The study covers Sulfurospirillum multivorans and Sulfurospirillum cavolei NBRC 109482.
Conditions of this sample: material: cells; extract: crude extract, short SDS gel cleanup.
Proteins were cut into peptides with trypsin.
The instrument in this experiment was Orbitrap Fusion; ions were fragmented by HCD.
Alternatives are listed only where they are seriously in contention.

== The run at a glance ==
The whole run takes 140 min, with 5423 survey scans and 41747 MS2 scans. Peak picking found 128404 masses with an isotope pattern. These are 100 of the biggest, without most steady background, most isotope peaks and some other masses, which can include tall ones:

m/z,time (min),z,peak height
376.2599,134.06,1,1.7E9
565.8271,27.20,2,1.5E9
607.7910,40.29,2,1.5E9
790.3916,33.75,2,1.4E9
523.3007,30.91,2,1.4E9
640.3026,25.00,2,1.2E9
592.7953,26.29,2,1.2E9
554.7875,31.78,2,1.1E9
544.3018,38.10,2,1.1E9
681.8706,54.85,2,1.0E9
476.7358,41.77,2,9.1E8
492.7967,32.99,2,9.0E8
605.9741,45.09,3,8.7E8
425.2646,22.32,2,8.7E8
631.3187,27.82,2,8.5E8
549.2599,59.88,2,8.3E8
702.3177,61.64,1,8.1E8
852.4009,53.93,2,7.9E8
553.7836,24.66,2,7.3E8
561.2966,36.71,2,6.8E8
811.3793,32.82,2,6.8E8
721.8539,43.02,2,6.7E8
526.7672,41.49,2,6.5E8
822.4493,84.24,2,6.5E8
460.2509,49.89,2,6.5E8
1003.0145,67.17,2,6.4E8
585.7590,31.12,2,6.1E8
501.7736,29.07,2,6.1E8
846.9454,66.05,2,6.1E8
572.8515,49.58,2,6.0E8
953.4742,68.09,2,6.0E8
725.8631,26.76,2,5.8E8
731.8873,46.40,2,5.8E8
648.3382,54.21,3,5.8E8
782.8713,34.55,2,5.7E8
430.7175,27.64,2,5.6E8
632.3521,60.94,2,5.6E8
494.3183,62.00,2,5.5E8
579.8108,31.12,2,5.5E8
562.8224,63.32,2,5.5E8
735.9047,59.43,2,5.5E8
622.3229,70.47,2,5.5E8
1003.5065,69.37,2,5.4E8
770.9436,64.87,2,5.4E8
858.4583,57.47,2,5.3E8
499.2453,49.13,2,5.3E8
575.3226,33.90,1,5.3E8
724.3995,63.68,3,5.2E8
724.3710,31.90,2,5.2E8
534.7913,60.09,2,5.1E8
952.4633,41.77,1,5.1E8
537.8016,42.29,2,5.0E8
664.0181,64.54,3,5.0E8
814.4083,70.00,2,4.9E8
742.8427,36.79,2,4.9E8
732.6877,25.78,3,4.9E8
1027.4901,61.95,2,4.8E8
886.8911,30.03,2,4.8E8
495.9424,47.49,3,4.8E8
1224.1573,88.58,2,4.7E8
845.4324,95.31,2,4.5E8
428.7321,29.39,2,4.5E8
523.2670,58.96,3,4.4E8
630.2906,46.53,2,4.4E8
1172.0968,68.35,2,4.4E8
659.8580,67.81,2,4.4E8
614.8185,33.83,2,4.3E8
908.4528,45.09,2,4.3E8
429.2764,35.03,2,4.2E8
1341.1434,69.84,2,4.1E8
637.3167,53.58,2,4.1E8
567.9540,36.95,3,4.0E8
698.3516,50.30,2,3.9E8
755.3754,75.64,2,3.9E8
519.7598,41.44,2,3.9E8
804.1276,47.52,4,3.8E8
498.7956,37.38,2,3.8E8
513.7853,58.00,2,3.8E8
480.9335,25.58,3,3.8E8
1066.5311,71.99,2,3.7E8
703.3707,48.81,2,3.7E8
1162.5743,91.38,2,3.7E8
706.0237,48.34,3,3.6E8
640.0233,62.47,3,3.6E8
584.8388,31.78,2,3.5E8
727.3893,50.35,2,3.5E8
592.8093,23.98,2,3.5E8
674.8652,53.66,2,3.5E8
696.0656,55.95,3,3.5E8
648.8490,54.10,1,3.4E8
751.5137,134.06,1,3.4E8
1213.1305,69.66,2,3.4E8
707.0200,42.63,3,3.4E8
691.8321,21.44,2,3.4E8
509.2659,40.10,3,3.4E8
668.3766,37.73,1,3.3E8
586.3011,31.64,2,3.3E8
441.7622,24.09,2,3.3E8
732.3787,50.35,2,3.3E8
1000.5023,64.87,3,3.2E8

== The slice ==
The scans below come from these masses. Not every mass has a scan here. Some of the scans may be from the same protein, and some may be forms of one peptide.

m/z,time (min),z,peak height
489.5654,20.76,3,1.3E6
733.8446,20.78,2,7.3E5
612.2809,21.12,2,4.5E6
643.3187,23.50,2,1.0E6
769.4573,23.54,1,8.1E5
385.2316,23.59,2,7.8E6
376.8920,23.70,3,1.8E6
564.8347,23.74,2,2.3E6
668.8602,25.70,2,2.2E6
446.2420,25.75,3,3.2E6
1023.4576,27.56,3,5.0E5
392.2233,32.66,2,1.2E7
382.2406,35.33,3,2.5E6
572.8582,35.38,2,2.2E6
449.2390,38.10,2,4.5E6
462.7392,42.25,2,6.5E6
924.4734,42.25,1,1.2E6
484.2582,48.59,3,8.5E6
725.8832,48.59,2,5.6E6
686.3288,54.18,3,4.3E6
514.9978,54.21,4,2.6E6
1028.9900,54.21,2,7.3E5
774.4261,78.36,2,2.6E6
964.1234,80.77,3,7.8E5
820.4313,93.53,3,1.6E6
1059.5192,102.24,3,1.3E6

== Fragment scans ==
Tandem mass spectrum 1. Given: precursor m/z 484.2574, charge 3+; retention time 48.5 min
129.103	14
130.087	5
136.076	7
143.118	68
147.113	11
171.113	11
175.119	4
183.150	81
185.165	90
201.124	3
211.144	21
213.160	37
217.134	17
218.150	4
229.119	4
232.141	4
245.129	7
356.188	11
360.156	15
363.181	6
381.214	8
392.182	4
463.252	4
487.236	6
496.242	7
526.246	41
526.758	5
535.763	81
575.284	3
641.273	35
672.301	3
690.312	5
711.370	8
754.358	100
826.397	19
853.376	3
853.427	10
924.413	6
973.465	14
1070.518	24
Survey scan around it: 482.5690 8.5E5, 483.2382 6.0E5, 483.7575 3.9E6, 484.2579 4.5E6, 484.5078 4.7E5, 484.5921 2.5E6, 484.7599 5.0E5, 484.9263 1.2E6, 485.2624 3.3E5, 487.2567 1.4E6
Marked peaks: 129.103 (y1-H2O), 130.087 (y1-NH3), 136.076 (imm(Y)), 143.118 (a2), 147.113 (y1), 171.113 (b2), 201.124 (y2-NH3), 218.150 (y2), 356.188 (y6²⁺), 360.156 (int. PFD), 381.214 (y3), 487.236 (y8²⁺), 496.242 (y4), 526.758 (y9-H2O²⁺), 535.763 (y9²⁺), 575.284 (int. PFDSK), 690.312 (int. PFDSKD), 711.370 (y6), 826.397 (y7), 973.465 (y8), 1070.518 (y9)
Plausible peptides:
* GIPIPFDSKDYAK	confident, 99%
Likely also present: LVLDYMGR, 2+, precursor 483.76. Ions: 175.119 (y1), 213.160 (b2), 232.141 (y2), 363.181 (y3), 526.246 (y4), 641.273 (y5), 754.358 (y6), 853.427 (y7)

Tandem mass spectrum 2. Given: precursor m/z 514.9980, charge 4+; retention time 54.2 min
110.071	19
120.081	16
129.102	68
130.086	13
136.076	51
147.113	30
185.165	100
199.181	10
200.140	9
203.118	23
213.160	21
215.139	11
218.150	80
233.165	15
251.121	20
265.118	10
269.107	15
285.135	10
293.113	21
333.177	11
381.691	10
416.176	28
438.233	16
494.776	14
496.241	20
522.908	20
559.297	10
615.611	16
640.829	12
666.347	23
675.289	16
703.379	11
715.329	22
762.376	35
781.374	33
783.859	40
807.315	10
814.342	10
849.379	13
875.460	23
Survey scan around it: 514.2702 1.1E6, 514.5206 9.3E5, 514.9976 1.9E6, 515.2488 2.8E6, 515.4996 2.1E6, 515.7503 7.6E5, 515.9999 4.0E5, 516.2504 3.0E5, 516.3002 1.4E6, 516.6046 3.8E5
Marked peaks: 110.071 (imm(H)), 120.081 (imm(F)), 129.102 (y1-H2O), 130.086 (y1-NH3), 136.076 (imm(Y)), 147.113 (y1), 185.165 (a2), 200.140 (y2-H2O), 213.160 (b2), 218.150 (y2), 269.107 (int. MH), 285.135 (int. HF), 333.177 (y3), 416.176 (int. FMH), 496.241 (y4), 522.908 (y13³⁺), 615.611 (y15³⁺), 666.347 (y6), 715.329 (y12²⁺), 781.374 (y7), 783.859 (y13²⁺), 849.379 (y14²⁺)
Plausible peptides:
* VIFMHFDEEKDGIYDAK	confident, 99%

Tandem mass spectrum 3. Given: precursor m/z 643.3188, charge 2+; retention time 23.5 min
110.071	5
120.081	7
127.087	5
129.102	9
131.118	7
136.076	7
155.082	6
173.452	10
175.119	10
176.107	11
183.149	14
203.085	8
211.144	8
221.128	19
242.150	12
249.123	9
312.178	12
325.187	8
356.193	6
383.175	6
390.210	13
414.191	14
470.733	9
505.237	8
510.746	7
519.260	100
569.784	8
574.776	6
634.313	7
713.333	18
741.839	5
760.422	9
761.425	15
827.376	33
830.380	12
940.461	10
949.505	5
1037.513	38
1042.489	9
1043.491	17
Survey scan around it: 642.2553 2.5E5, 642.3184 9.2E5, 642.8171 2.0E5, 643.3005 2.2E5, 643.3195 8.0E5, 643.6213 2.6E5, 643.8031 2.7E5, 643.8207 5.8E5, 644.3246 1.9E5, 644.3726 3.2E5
Marked peaks: 110.071 (imm(H)), 120.081 (imm(F)), 175.119 (y1), 183.149 (int. PL-CO), 211.144 (int. PL), 221.128 (a2), 249.123 (b2), 325.187 (int. PLN), 390.210 (y3), 414.191 (y7²⁺), 470.733 (y8²⁺), 505.237 (y4), 510.746 (y9-NH3²⁺), 519.260 (y9²⁺), 569.784 (y10²⁺), 634.313 (precursor-H2O²⁺), 713.333 (y6), 827.376 (y7), 940.461 (y8), 1037.513 (y9)
Plausible peptides:
* FTPLNAHDSQR	confident, 99%

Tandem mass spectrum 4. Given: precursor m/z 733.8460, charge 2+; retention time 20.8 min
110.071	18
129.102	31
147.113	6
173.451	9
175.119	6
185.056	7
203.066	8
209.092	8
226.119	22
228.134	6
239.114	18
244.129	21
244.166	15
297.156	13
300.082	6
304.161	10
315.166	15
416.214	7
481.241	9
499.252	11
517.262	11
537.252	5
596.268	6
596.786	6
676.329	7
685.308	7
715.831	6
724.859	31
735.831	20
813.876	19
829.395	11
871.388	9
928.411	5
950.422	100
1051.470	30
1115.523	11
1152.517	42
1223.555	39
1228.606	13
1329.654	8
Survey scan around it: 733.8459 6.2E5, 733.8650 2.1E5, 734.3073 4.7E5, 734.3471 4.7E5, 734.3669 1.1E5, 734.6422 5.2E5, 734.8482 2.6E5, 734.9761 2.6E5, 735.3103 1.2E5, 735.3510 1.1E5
Marked peaks: 175.119 (y1), 226.119 (b2-H2O), 244.129 (b2), 297.156 (b3-H2O), 304.161 (y2), 315.166 (b3), 416.214 (b4), 499.252 (b5-H2O), 517.262 (b5), 596.268 (y4), 676.329 (y11²⁺), 950.422 (y7), 1051.470 (y8), 1152.517 (y9), 1223.555 (y10)
Plausible peptides:
* DKATTPQEYEER	probable, 90%

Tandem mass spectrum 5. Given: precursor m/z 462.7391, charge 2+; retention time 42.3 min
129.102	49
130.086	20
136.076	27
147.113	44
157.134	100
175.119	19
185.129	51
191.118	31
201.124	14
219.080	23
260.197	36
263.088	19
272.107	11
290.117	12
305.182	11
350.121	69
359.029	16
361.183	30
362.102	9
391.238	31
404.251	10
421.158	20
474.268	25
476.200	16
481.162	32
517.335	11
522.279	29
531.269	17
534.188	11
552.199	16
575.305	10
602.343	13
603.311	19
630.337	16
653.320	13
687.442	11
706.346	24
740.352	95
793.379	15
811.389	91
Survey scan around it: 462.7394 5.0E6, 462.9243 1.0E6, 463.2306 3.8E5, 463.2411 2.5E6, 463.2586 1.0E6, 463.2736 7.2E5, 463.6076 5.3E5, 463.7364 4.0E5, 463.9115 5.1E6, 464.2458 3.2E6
Marked peaks: 129.102 (y1-H2O), 130.086 (y1-NH3), 147.113 (y1), 157.134 (a2), 185.129 (b2), 219.080 (int. SM), 260.197 (y2), 263.088 (int. MM), 272.107 (int. ASM-H2O), 290.117 (int. ASM), 350.121 (int. SMM), 391.238 (y3), 421.158 (int. ASMM), 481.162 (int. SMMM), 522.279 (y4), 653.320 (y5), 740.352 (y6), 793.379 (y7-H2O), 811.389 (y7)
Plausible peptides:
* IASMMMIK	confident, 99%

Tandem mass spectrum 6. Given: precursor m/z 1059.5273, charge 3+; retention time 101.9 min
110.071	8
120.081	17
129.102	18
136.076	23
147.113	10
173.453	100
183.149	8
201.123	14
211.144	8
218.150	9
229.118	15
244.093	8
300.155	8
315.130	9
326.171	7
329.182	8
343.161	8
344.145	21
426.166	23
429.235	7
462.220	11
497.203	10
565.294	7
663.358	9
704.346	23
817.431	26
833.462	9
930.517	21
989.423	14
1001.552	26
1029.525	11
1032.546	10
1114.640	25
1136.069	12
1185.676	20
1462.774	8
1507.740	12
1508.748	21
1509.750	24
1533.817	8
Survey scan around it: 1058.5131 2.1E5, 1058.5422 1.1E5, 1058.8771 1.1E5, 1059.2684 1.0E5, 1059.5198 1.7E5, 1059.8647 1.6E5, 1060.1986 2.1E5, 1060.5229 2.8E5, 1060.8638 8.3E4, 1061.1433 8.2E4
Marked peaks: 129.102 (y1-H2O), 136.076 (imm(Y)), 147.113 (y1), 201.123 (a2), 218.150 (y2), 229.118 (b2), 244.093 (int. NE), 315.130 (int. ANE), 329.182 (y3-H2O), 343.161 (int. NEV), 344.145 (b3), 462.220 (y4), 704.346 (y6), 817.431 (y7), 930.517 (y8), 989.423 (b9), 1001.552 (y9), 1114.640 (y10), 1185.676 (y11), 1462.774 (y13), 1533.817 (y14)
Plausible peptides:
* VEDISMANEVLNEAQANYALALLELDEAK	confident, 99%

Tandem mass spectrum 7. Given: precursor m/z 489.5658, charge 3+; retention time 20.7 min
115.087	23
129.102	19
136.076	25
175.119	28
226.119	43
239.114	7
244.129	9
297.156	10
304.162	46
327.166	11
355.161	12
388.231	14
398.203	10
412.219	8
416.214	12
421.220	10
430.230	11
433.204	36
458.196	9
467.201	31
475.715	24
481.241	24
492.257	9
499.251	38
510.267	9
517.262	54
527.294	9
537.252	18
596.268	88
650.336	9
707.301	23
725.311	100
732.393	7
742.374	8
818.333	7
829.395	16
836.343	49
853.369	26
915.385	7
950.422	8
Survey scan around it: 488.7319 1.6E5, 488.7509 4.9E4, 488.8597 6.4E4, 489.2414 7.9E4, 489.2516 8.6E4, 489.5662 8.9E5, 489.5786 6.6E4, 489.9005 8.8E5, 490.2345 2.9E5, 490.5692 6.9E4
Same neutral mass as scan 4, at another charge and at about the same time. Recurring here: that scan's b2, b4, b5, y1, y2, y4 and y7.
Marked peaks: 136.076 (imm(Y)), 175.119 (y1), 226.119 (b2-H2O), 244.129 (b2), 297.156 (b3-H2O), 304.162 (y2), 327.166 (int. TPQ), 355.161 (int. PQE), 398.203 (b4-H2O), 416.214 (b4), 433.204 (y3), 467.201 (y7-NH3²⁺), 475.715 (y7²⁺), 499.251 (b5-H2O), 517.262 (b5), 596.268 (y4), 707.301 (y5-H2O), 725.311 (y5), 742.374 (b7), 836.343 (y6-NH3), 853.369 (y6), 950.422 (y7)
Plausible peptides:
* DKATTPQEYEER	confident, 99%

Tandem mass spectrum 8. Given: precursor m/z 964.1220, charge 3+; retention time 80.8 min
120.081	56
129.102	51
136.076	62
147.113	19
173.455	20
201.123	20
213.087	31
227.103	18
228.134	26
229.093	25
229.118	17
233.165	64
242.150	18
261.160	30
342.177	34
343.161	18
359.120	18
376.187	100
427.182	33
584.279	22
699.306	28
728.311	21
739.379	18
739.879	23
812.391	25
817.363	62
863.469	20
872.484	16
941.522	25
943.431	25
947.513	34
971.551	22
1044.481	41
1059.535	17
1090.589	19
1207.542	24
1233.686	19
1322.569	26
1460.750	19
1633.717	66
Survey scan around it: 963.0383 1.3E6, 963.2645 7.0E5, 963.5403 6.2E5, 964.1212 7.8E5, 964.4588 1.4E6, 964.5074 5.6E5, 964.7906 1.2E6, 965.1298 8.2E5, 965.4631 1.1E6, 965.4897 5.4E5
Marked peaks: 120.081 (imm(F)), 129.102 (y1-H2O), 136.076 (imm(Y)), 147.113 (y1), 201.123 (int. DL-CO), 213.087 (int. PD), 228.134 (int. LN), 229.093 (int. NN), 229.118 (int. DL), 233.165 (a2), 261.160 (b2), 342.177 (int. LNN), 343.161 (int. DLN), 376.187 (b3), 427.182 (int. PDVD), 584.279 (y5), 699.306 (y6), 812.391 (y7), 817.363 (y14²⁺), 943.431 (y8), 1044.481 (y9), 1207.542 (y10), 1322.569 (y11), 1633.717 (y14)
Plausible peptides:
* LFDLNAELNNLPDVDYTMLDNHEGK	probable, 90%

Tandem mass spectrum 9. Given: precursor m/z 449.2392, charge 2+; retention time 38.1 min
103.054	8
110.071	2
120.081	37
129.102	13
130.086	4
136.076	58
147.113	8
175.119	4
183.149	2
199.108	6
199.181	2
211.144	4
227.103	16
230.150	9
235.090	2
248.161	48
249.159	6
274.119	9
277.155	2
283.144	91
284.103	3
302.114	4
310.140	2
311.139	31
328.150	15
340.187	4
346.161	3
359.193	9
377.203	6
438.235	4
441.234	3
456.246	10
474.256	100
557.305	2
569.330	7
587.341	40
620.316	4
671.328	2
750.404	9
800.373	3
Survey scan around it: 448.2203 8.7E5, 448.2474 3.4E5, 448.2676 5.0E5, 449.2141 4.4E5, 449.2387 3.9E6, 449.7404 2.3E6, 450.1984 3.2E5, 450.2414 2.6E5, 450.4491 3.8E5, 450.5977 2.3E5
Marked peaks: 120.081 (imm(F)), 129.102 (y1-H2O), 130.086 (y1-NH3), 136.076 (imm(Y)), 147.113 (y1), 183.149 (int. IP-CO), 199.108 (int. PE-CO), 211.144 (int. IP), 227.103 (int. PE), 230.150 (y2-H2O), 248.161 (y2), 249.159 (int. YI-CO), 277.155 (int. YI), 283.144 (a2), 310.140 (int. PET-H2O), 311.139 (b2), 328.150 (int. PET), 340.187 (int. IPE), 359.193 (y3-H2O), 377.203 (y3), 441.234 (int. IPET), 456.246 (y4-H2O), 474.256 (y4), 569.330 (y5-H2O), 587.341 (y5), 750.404 (y6)
Plausible peptides:
* FYIPETK	confident, 99%

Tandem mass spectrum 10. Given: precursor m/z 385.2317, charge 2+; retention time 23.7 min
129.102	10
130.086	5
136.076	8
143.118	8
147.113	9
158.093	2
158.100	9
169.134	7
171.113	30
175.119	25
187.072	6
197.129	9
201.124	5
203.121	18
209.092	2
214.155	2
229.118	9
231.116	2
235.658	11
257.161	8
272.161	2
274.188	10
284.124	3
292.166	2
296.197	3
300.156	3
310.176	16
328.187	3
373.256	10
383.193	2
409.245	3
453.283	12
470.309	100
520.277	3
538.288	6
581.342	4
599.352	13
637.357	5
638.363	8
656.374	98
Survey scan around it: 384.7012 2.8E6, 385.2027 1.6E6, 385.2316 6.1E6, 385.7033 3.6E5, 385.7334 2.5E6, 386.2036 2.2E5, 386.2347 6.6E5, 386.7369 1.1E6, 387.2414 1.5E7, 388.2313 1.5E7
Marked peaks: 143.118 (a2), 158.093 (y1-NH3), 169.134 (int. PV-CO), 171.113 (b2), 175.119 (y1), 187.072 (int. GE), 197.129 (int. PV), 235.658 (y4²⁺), 257.161 (y2-NH3), 272.161 (a3), 274.188 (y2), 284.124 (int. GEP), 296.197 (int. PVV), 300.156 (b3), 373.256 (y3), 383.193 (int. GEPV), 453.283 (y4-NH3), 470.309 (y4), 581.342 (y5-H2O), 599.352 (y5), 638.363 (y6-H2O), 656.374 (y6)
Plausible peptides:
* IGEPVVR	confident, 99%

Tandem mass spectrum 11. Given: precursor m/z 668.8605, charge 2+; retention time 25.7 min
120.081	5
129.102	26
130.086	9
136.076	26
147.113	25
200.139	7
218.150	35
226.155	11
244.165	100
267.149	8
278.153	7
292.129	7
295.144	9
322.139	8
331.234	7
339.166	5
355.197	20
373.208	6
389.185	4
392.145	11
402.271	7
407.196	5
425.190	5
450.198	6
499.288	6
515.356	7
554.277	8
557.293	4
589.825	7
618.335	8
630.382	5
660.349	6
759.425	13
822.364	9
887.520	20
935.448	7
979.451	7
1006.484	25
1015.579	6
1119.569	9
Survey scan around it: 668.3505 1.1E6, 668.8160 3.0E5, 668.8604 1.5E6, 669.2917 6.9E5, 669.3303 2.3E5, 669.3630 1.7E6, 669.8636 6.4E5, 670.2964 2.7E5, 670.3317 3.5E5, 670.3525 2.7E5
Marked peaks: 129.102 (y1-H2O), 130.086 (y1-NH3), 136.076 (imm(Y)), 147.113 (y1), 200.139 (y2-H2O), 218.150 (y2), 292.129 (int. YQ), 322.139 (b3), 331.234 (y3), 402.271 (y4), 450.198 (b4), 499.288 (y9-H2O²⁺), 515.356 (y5), 589.825 (y10²⁺), 618.335 (y11²⁺), 630.382 (y6), 660.349 (precursor-NH3²⁺), 759.425 (y7), 822.364 (b7), 887.520 (y8), 935.448 (b8), 1006.484 (b9), 1015.579 (y9), 1119.569 (b10)
Plausible peptides:
* TGYQKEDIAIAK	confident, 99%

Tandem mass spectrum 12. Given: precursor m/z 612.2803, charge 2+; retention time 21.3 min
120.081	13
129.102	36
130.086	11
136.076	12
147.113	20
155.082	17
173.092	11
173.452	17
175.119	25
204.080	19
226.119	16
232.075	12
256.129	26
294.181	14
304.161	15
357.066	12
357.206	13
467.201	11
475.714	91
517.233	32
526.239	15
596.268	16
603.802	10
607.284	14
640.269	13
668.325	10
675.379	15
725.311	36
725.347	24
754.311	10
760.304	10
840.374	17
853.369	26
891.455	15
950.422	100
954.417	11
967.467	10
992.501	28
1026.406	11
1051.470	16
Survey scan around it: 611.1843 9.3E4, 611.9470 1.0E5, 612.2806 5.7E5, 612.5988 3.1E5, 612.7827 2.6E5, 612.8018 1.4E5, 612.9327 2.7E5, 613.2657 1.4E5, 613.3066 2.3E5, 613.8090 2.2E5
Against scan 7, the neutral mass is about 243.13 Da lighter. Shared peaks include that scan's y1, y2, y4, y5, y6, y7 and y7²⁺.
Marked peaks: 136.076 (imm(Y)), 155.082 (b2-H2O), 173.092 (b2), 175.119 (y1), 226.119 (int. PQ), 256.129 (b3-H2O), 304.161 (y2), 467.201 (y7-NH3²⁺), 475.714 (y7²⁺), 517.233 (y8-H2O²⁺), 526.239 (y8²⁺), 596.268 (y4), 725.311 (y5), 853.369 (y6), 950.422 (y7), 1051.470 (y8)
Plausible peptides:
* ATTPQEYEER	confident, 99%
Likely also present: GTHTDGANQNDGGTSEFK, 3+, precursor 612.60. Ions: 147.113 (y1), 294.181 (y2), 640.269 (b7), 668.325 (y6), 725.347 (y7), 754.311 (b8), 840.374 (y8), 954.417 (y9)

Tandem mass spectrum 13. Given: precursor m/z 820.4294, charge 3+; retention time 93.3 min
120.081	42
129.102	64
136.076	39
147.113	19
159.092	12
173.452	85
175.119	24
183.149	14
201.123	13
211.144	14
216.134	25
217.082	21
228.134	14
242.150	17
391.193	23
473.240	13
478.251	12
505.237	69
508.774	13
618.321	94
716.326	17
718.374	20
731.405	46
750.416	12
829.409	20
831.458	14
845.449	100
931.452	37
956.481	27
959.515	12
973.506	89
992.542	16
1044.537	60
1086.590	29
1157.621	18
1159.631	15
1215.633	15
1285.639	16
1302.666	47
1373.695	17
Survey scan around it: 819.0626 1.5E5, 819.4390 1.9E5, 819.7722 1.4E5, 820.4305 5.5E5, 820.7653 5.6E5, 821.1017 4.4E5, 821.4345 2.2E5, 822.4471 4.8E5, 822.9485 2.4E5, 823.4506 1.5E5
Marked peaks: 120.081 (imm(F)), 175.119 (y1), 183.149 (int. PL-CO), 201.123 (int. IS), 211.144 (int. PL), 216.134 (b2), 217.082 (int. SE), 228.134 (int. NI), 242.150 (int. LQ), 391.193 (y3), 473.240 (int. PLFD), 478.251 (y8-H2O²⁺), 505.237 (y4), 618.321 (y5), 716.326 (int. PLFDEN), 731.405 (y6), 845.449 (y7), 931.452 (b8), 956.481 (y8-NH3), 973.506 (y8), 1044.537 (b9), 1086.590 (y9), 1157.621 (b10), 1215.633 (y10), 1285.639 (y11-NH3), 1302.666 (y11), 1373.695 (b12)
Plausible peptides:
* SKPLFDENIISELQNLINSER	confident, 99%

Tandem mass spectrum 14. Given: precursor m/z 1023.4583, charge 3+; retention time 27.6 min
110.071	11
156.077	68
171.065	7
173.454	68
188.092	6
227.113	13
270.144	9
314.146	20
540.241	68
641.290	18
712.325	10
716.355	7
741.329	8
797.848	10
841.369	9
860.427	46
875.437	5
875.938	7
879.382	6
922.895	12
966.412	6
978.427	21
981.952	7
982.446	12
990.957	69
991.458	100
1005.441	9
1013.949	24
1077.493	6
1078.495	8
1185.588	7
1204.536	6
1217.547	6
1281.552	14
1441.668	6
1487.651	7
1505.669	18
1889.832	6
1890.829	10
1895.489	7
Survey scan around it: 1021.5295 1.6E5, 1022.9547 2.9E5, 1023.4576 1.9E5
Marked peaks: none made
Plausible peptides: unknown

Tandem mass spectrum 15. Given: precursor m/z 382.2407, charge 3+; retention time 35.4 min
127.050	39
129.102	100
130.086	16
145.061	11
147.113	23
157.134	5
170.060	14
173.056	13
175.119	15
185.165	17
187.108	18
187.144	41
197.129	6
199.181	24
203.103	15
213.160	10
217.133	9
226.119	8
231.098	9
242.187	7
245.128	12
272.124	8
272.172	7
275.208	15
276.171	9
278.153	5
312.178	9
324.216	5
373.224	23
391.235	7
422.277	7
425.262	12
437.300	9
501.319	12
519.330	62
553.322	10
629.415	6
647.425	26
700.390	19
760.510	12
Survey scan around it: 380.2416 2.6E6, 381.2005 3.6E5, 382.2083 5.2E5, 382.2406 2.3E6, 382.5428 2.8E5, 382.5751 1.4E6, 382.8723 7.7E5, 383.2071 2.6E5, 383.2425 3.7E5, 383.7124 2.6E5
Marked peaks: 129.102 (y1-H2O), 130.086 (y1-NH3), 145.061 (a2), 147.113 (y1), 173.056 (b2), 272.124 (b3), 275.208 (y2), 324.216 (y5²⁺), 373.224 (int. KPF), 422.277 (y3), 437.300 (y7²⁺), 501.319 (y4-H2O), 519.330 (y4), 647.425 (y5), 760.510 (y6)
Plausible peptides:
* GDVLIKPFKK	confident, 99%

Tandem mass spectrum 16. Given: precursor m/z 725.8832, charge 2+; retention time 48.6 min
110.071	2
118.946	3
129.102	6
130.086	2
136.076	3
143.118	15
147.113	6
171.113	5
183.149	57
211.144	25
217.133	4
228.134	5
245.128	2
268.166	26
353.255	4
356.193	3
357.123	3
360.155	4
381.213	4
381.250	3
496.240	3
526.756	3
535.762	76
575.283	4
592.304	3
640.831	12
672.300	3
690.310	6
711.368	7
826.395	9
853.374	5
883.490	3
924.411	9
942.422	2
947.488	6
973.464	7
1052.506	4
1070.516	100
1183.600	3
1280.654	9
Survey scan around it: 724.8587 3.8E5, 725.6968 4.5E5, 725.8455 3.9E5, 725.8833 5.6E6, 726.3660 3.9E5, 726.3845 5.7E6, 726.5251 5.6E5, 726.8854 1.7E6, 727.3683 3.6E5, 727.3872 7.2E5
The same neutral mass as scan 1, at another charge and at about the same time. Shared peaks include scan 1's y1, y3, y4, y6, y7, y8, y9 and y9²⁺.
Marked peaks: 129.102 (y1-H2O), 130.086 (y1-NH3), 136.076 (imm(Y)), 143.118 (a2), 147.113 (y1), 171.113 (b2), 183.149 (int. IP-CO), 211.144 (int. IP), 217.133 (int. PF-CO), 245.128 (int. PF), 268.166 (b3), 353.255 (a4), 360.155 (int. PFD), 381.213 (y3), 381.250 (b4), 496.240 (y4), 526.756 (y9-H2O²⁺), 535.762 (y9²⁺), 575.283 (int. PFDSK), 592.304 (y10²⁺), 640.831 (y11²⁺), 690.310 (int. PFDSKD), 711.368 (y6), 826.395 (y7), 973.464 (y8), 1052.506 (y9-H2O), 1070.516 (y9), 1183.600 (y10), 1280.654 (y11)
Plausible peptides:
* GIPIPFDSKDYAK	confident, 99%

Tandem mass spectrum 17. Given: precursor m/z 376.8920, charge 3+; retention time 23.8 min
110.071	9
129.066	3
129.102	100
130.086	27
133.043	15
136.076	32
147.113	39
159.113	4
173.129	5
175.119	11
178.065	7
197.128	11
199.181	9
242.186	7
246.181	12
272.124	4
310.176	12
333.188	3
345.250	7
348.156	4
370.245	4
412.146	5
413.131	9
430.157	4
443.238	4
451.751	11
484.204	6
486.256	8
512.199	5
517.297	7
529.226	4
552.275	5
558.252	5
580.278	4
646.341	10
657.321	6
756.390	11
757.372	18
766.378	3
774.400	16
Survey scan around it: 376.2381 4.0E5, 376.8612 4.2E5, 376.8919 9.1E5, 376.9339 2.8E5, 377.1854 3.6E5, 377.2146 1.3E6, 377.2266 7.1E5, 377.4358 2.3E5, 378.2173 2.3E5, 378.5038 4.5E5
Marked peaks: 129.102 (y1-H2O), 130.086 (y1-NH3), 147.113 (y1), 173.129 (y3²⁺), 199.181 (a2), 246.181 (y2), 272.124 (int. GDV), 345.250 (y3), 370.245 (int. LKQ), 430.157 (int. QEGD), 443.238 (y8-NH3²⁺), 451.751 (y8²⁺), 517.297 (y5), 646.341 (y6), 756.390 (y7-H2O), 757.372 (y7-NH3), 774.400 (y7)
Plausible peptides:
* ILKQEGDVVK	confident, 99%

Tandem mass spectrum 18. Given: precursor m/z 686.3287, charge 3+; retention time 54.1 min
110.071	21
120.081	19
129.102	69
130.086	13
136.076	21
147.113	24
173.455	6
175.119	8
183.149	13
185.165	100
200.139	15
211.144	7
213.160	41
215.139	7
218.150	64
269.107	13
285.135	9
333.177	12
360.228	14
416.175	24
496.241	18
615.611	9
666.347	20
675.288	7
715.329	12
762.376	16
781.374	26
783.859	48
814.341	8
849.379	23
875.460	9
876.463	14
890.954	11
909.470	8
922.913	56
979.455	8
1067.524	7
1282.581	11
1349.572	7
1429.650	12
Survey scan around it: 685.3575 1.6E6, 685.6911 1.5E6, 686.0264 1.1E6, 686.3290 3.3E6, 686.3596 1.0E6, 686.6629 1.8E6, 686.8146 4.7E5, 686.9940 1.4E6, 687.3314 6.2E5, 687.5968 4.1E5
The same neutral mass as scan 2, in a different charge state and at about the same time. Shared peaks include scan 2's y3, y4, y6, y7, y12²⁺, y13²⁺, y14²⁺ and y15³⁺.
Marked peaks: 110.071 (imm(H)), 120.081 (imm(F)), 129.102 (y1-H2O), 130.086 (y1-NH3), 136.076 (imm(Y)), 147.113 (y1), 185.165 (a2), 200.139 (y2-H2O), 213.160 (b2), 218.150 (y2), 269.107 (int. MH), 285.135 (int. HF), 333.177 (y3), 360.228 (b3), 416.175 (int. FMH), 496.241 (y4), 615.611 (y15³⁺), 666.347 (y6), 715.329 (y12²⁺), 781.374 (y7), 783.859 (y13²⁺), 849.379 (y14²⁺), 909.470 (y8), 922.913 (y15²⁺), 979.455 (y16²⁺), 1282.581 (y11), 1429.650 (y12)
Plausible peptides:
* VIFMHFDEEKDGIYDAK	confident, 99%

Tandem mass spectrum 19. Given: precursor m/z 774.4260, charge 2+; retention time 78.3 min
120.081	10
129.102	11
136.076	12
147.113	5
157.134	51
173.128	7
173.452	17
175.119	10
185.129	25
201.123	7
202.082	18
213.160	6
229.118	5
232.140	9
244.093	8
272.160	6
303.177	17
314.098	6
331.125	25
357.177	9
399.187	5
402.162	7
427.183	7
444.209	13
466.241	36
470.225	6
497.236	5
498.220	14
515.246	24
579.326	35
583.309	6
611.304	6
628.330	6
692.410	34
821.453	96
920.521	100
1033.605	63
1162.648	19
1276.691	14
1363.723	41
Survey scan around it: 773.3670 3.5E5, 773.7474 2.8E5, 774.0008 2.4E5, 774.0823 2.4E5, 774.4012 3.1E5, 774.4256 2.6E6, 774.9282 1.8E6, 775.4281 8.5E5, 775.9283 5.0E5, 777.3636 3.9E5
Marked peaks: 136.076 (imm(Y)), 157.134 (a2), 173.128 (int. IS-CO), 175.119 (y1), 185.129 (b2), 201.123 (int. IS), 202.082 (int. SN), 213.160 (int. LV), 229.118 (int. VE), 232.140 (y2), 244.093 (int. NE), 272.160 (b3), 303.177 (y3), 331.125 (int. SNE), 357.177 (int. NEL), 444.209 (int. ISNE), 466.241 (y4), 497.236 (b5-H2O), 498.220 (b5-NH3), 515.246 (b5), 579.326 (y5), 611.304 (b6-NH3), 628.330 (b6), 692.410 (y6), 821.453 (y7), 920.521 (y8), 1033.605 (y9), 1162.648 (y10), 1276.691 (y11), 1363.723 (y12)
Plausible peptides:
* AISNELVEILYAGR	confident, 99%

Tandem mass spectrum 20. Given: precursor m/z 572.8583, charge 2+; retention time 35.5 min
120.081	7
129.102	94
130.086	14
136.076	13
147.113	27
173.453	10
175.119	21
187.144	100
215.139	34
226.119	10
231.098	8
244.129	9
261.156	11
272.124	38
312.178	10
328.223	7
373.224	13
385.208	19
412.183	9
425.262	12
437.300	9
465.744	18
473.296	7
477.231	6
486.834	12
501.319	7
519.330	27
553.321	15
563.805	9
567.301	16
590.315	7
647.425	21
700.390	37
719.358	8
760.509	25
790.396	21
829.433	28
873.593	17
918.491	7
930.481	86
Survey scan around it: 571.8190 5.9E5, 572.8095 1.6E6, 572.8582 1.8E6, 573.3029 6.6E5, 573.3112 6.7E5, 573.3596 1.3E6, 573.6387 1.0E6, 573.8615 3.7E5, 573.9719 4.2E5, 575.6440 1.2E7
The same neutral mass as scan 15, at another charge and at about the same time. Shared peaks include scan 15's b3, y1, y4, y5, y6 and y7²⁺.
Marked peaks: 120.081 (imm(F)), 129.102 (y1-H2O), 130.086 (y1-NH3), 147.113 (y1), 244.129 (a3), 272.124 (b3), 373.224 (int. KPF), 385.208 (b4), 437.300 (y7²⁺), 486.834 (y8²⁺), 501.319 (y4-H2O), 519.330 (y4), 647.425 (y5), 760.509 (y6), 873.593 (y7)
Plausible peptides:
* GDVLIKPFKK	confident, 99%

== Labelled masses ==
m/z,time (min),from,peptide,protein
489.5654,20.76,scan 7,DKATTPQEYEER,"ABC transporter membrane fusion protein, PltH-like (A0AA86AN96)"
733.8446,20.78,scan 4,DKATTPQEYEER,"ABC transporter membrane fusion protein, PltH-like (A0AA86AN96)"
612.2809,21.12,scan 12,ATTPQEYEER,"ABC transporter membrane fusion protein, PltH-like (A0AA86AN96)"
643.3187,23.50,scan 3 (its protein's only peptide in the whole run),FTPLNAHDSQR,Aldo-keto reductase family protein (A0AA86E1I1) (rests on one peptide)
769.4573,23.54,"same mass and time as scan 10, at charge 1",IGEPVVR,Uncharacterized protein (A0AA86DZI2)
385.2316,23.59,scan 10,IGEPVVR,Uncharacterized protein (A0AA86DZI2)
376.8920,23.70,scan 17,ILKQEGDVVK,"ABC transporter membrane fusion protein, PltH-like (A0AA86AN96)"
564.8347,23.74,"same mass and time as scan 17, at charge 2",ILKQEGDVVK,"ABC transporter membrane fusion protein, PltH-like (A0AA86AN96)"
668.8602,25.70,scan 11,TGYQKEDIAIAK,"ABC transporter membrane fusion protein, PltH-like (A0AA86AN96)"
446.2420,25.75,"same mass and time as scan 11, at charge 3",TGYQKEDIAIAK,"ABC transporter membrane fusion protein, PltH-like (A0AA86AN96)"
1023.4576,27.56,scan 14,not assigned,-
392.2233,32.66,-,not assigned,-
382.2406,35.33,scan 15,GDVLIKPFKK,Uncharacterized protein (A0AA86DZI2)
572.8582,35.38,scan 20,GDVLIKPFKK,Uncharacterized protein (A0AA86DZI2)
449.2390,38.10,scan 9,FYIPETK,"ABC transporter membrane fusion protein, PltH-like (A0AA86AN96)"
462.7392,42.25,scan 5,IASMMMIK,Uncharacterized protein (A0AA86DZI2)
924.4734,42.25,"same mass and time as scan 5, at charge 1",IASMMMIK,Uncharacterized protein (A0AA86DZI2)
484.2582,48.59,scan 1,GIPIPFDSKDYAK,Uncharacterized protein (A0AA86DZI2)
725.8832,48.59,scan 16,GIPIPFDSKDYAK,Uncharacterized protein (A0AA86DZI2)
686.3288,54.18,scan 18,VIFMHFDEEKDGIYDAK,Uncharacterized protein (A0AA86DZI2)
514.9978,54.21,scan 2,VIFMHFDEEKDGIYDAK,Uncharacterized protein (A0AA86DZI2)
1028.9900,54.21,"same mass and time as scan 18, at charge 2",VIFMHFDEEKDGIYDAK,Uncharacterized protein (A0AA86DZI2)
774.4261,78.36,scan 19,AISNELVEILYAGR,Uncharacterized protein (A0AA86E0S3)
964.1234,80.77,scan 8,LFDLNAELNNLPDVDYTMLDNHEGK,Uncharacterized protein (A0AA86E0S3)
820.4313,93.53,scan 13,SKPLFDENIISELQNLINSER,Uncharacterized protein (A0AA86E0S3)
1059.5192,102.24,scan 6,VEDISMANEVLNEAQANYALALLELDEAK,"ABC transporter membrane fusion protein, PltH-like (A0AA86AN96)"

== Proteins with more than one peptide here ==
- Scans 1, 2, 5, 10, 15, 16, 18 and 20: 5 peptides of Uncharacterized protein (SMUL_1234, A0AA86DZI2). These scans cover residues 4-27, 33-45 and 95-112 of its 112 residues.
- Scans 4, 6, 7, 9, 11, 12 and 17: 6 peptides of ABC transporter membrane fusion protein, PltH-like (SMUL_1320, A0AA86AN96). These scans cover residues 52-61, 97-108, 134-145, 172-200 and 239-245 of its 317 residues.
- Scans 8, 13 and 19: 3 peptides of Uncharacterized protein (SMUL_3078, A0AA86E0S3). These scans cover residues 55-79 and 108-142 of its 176 residues.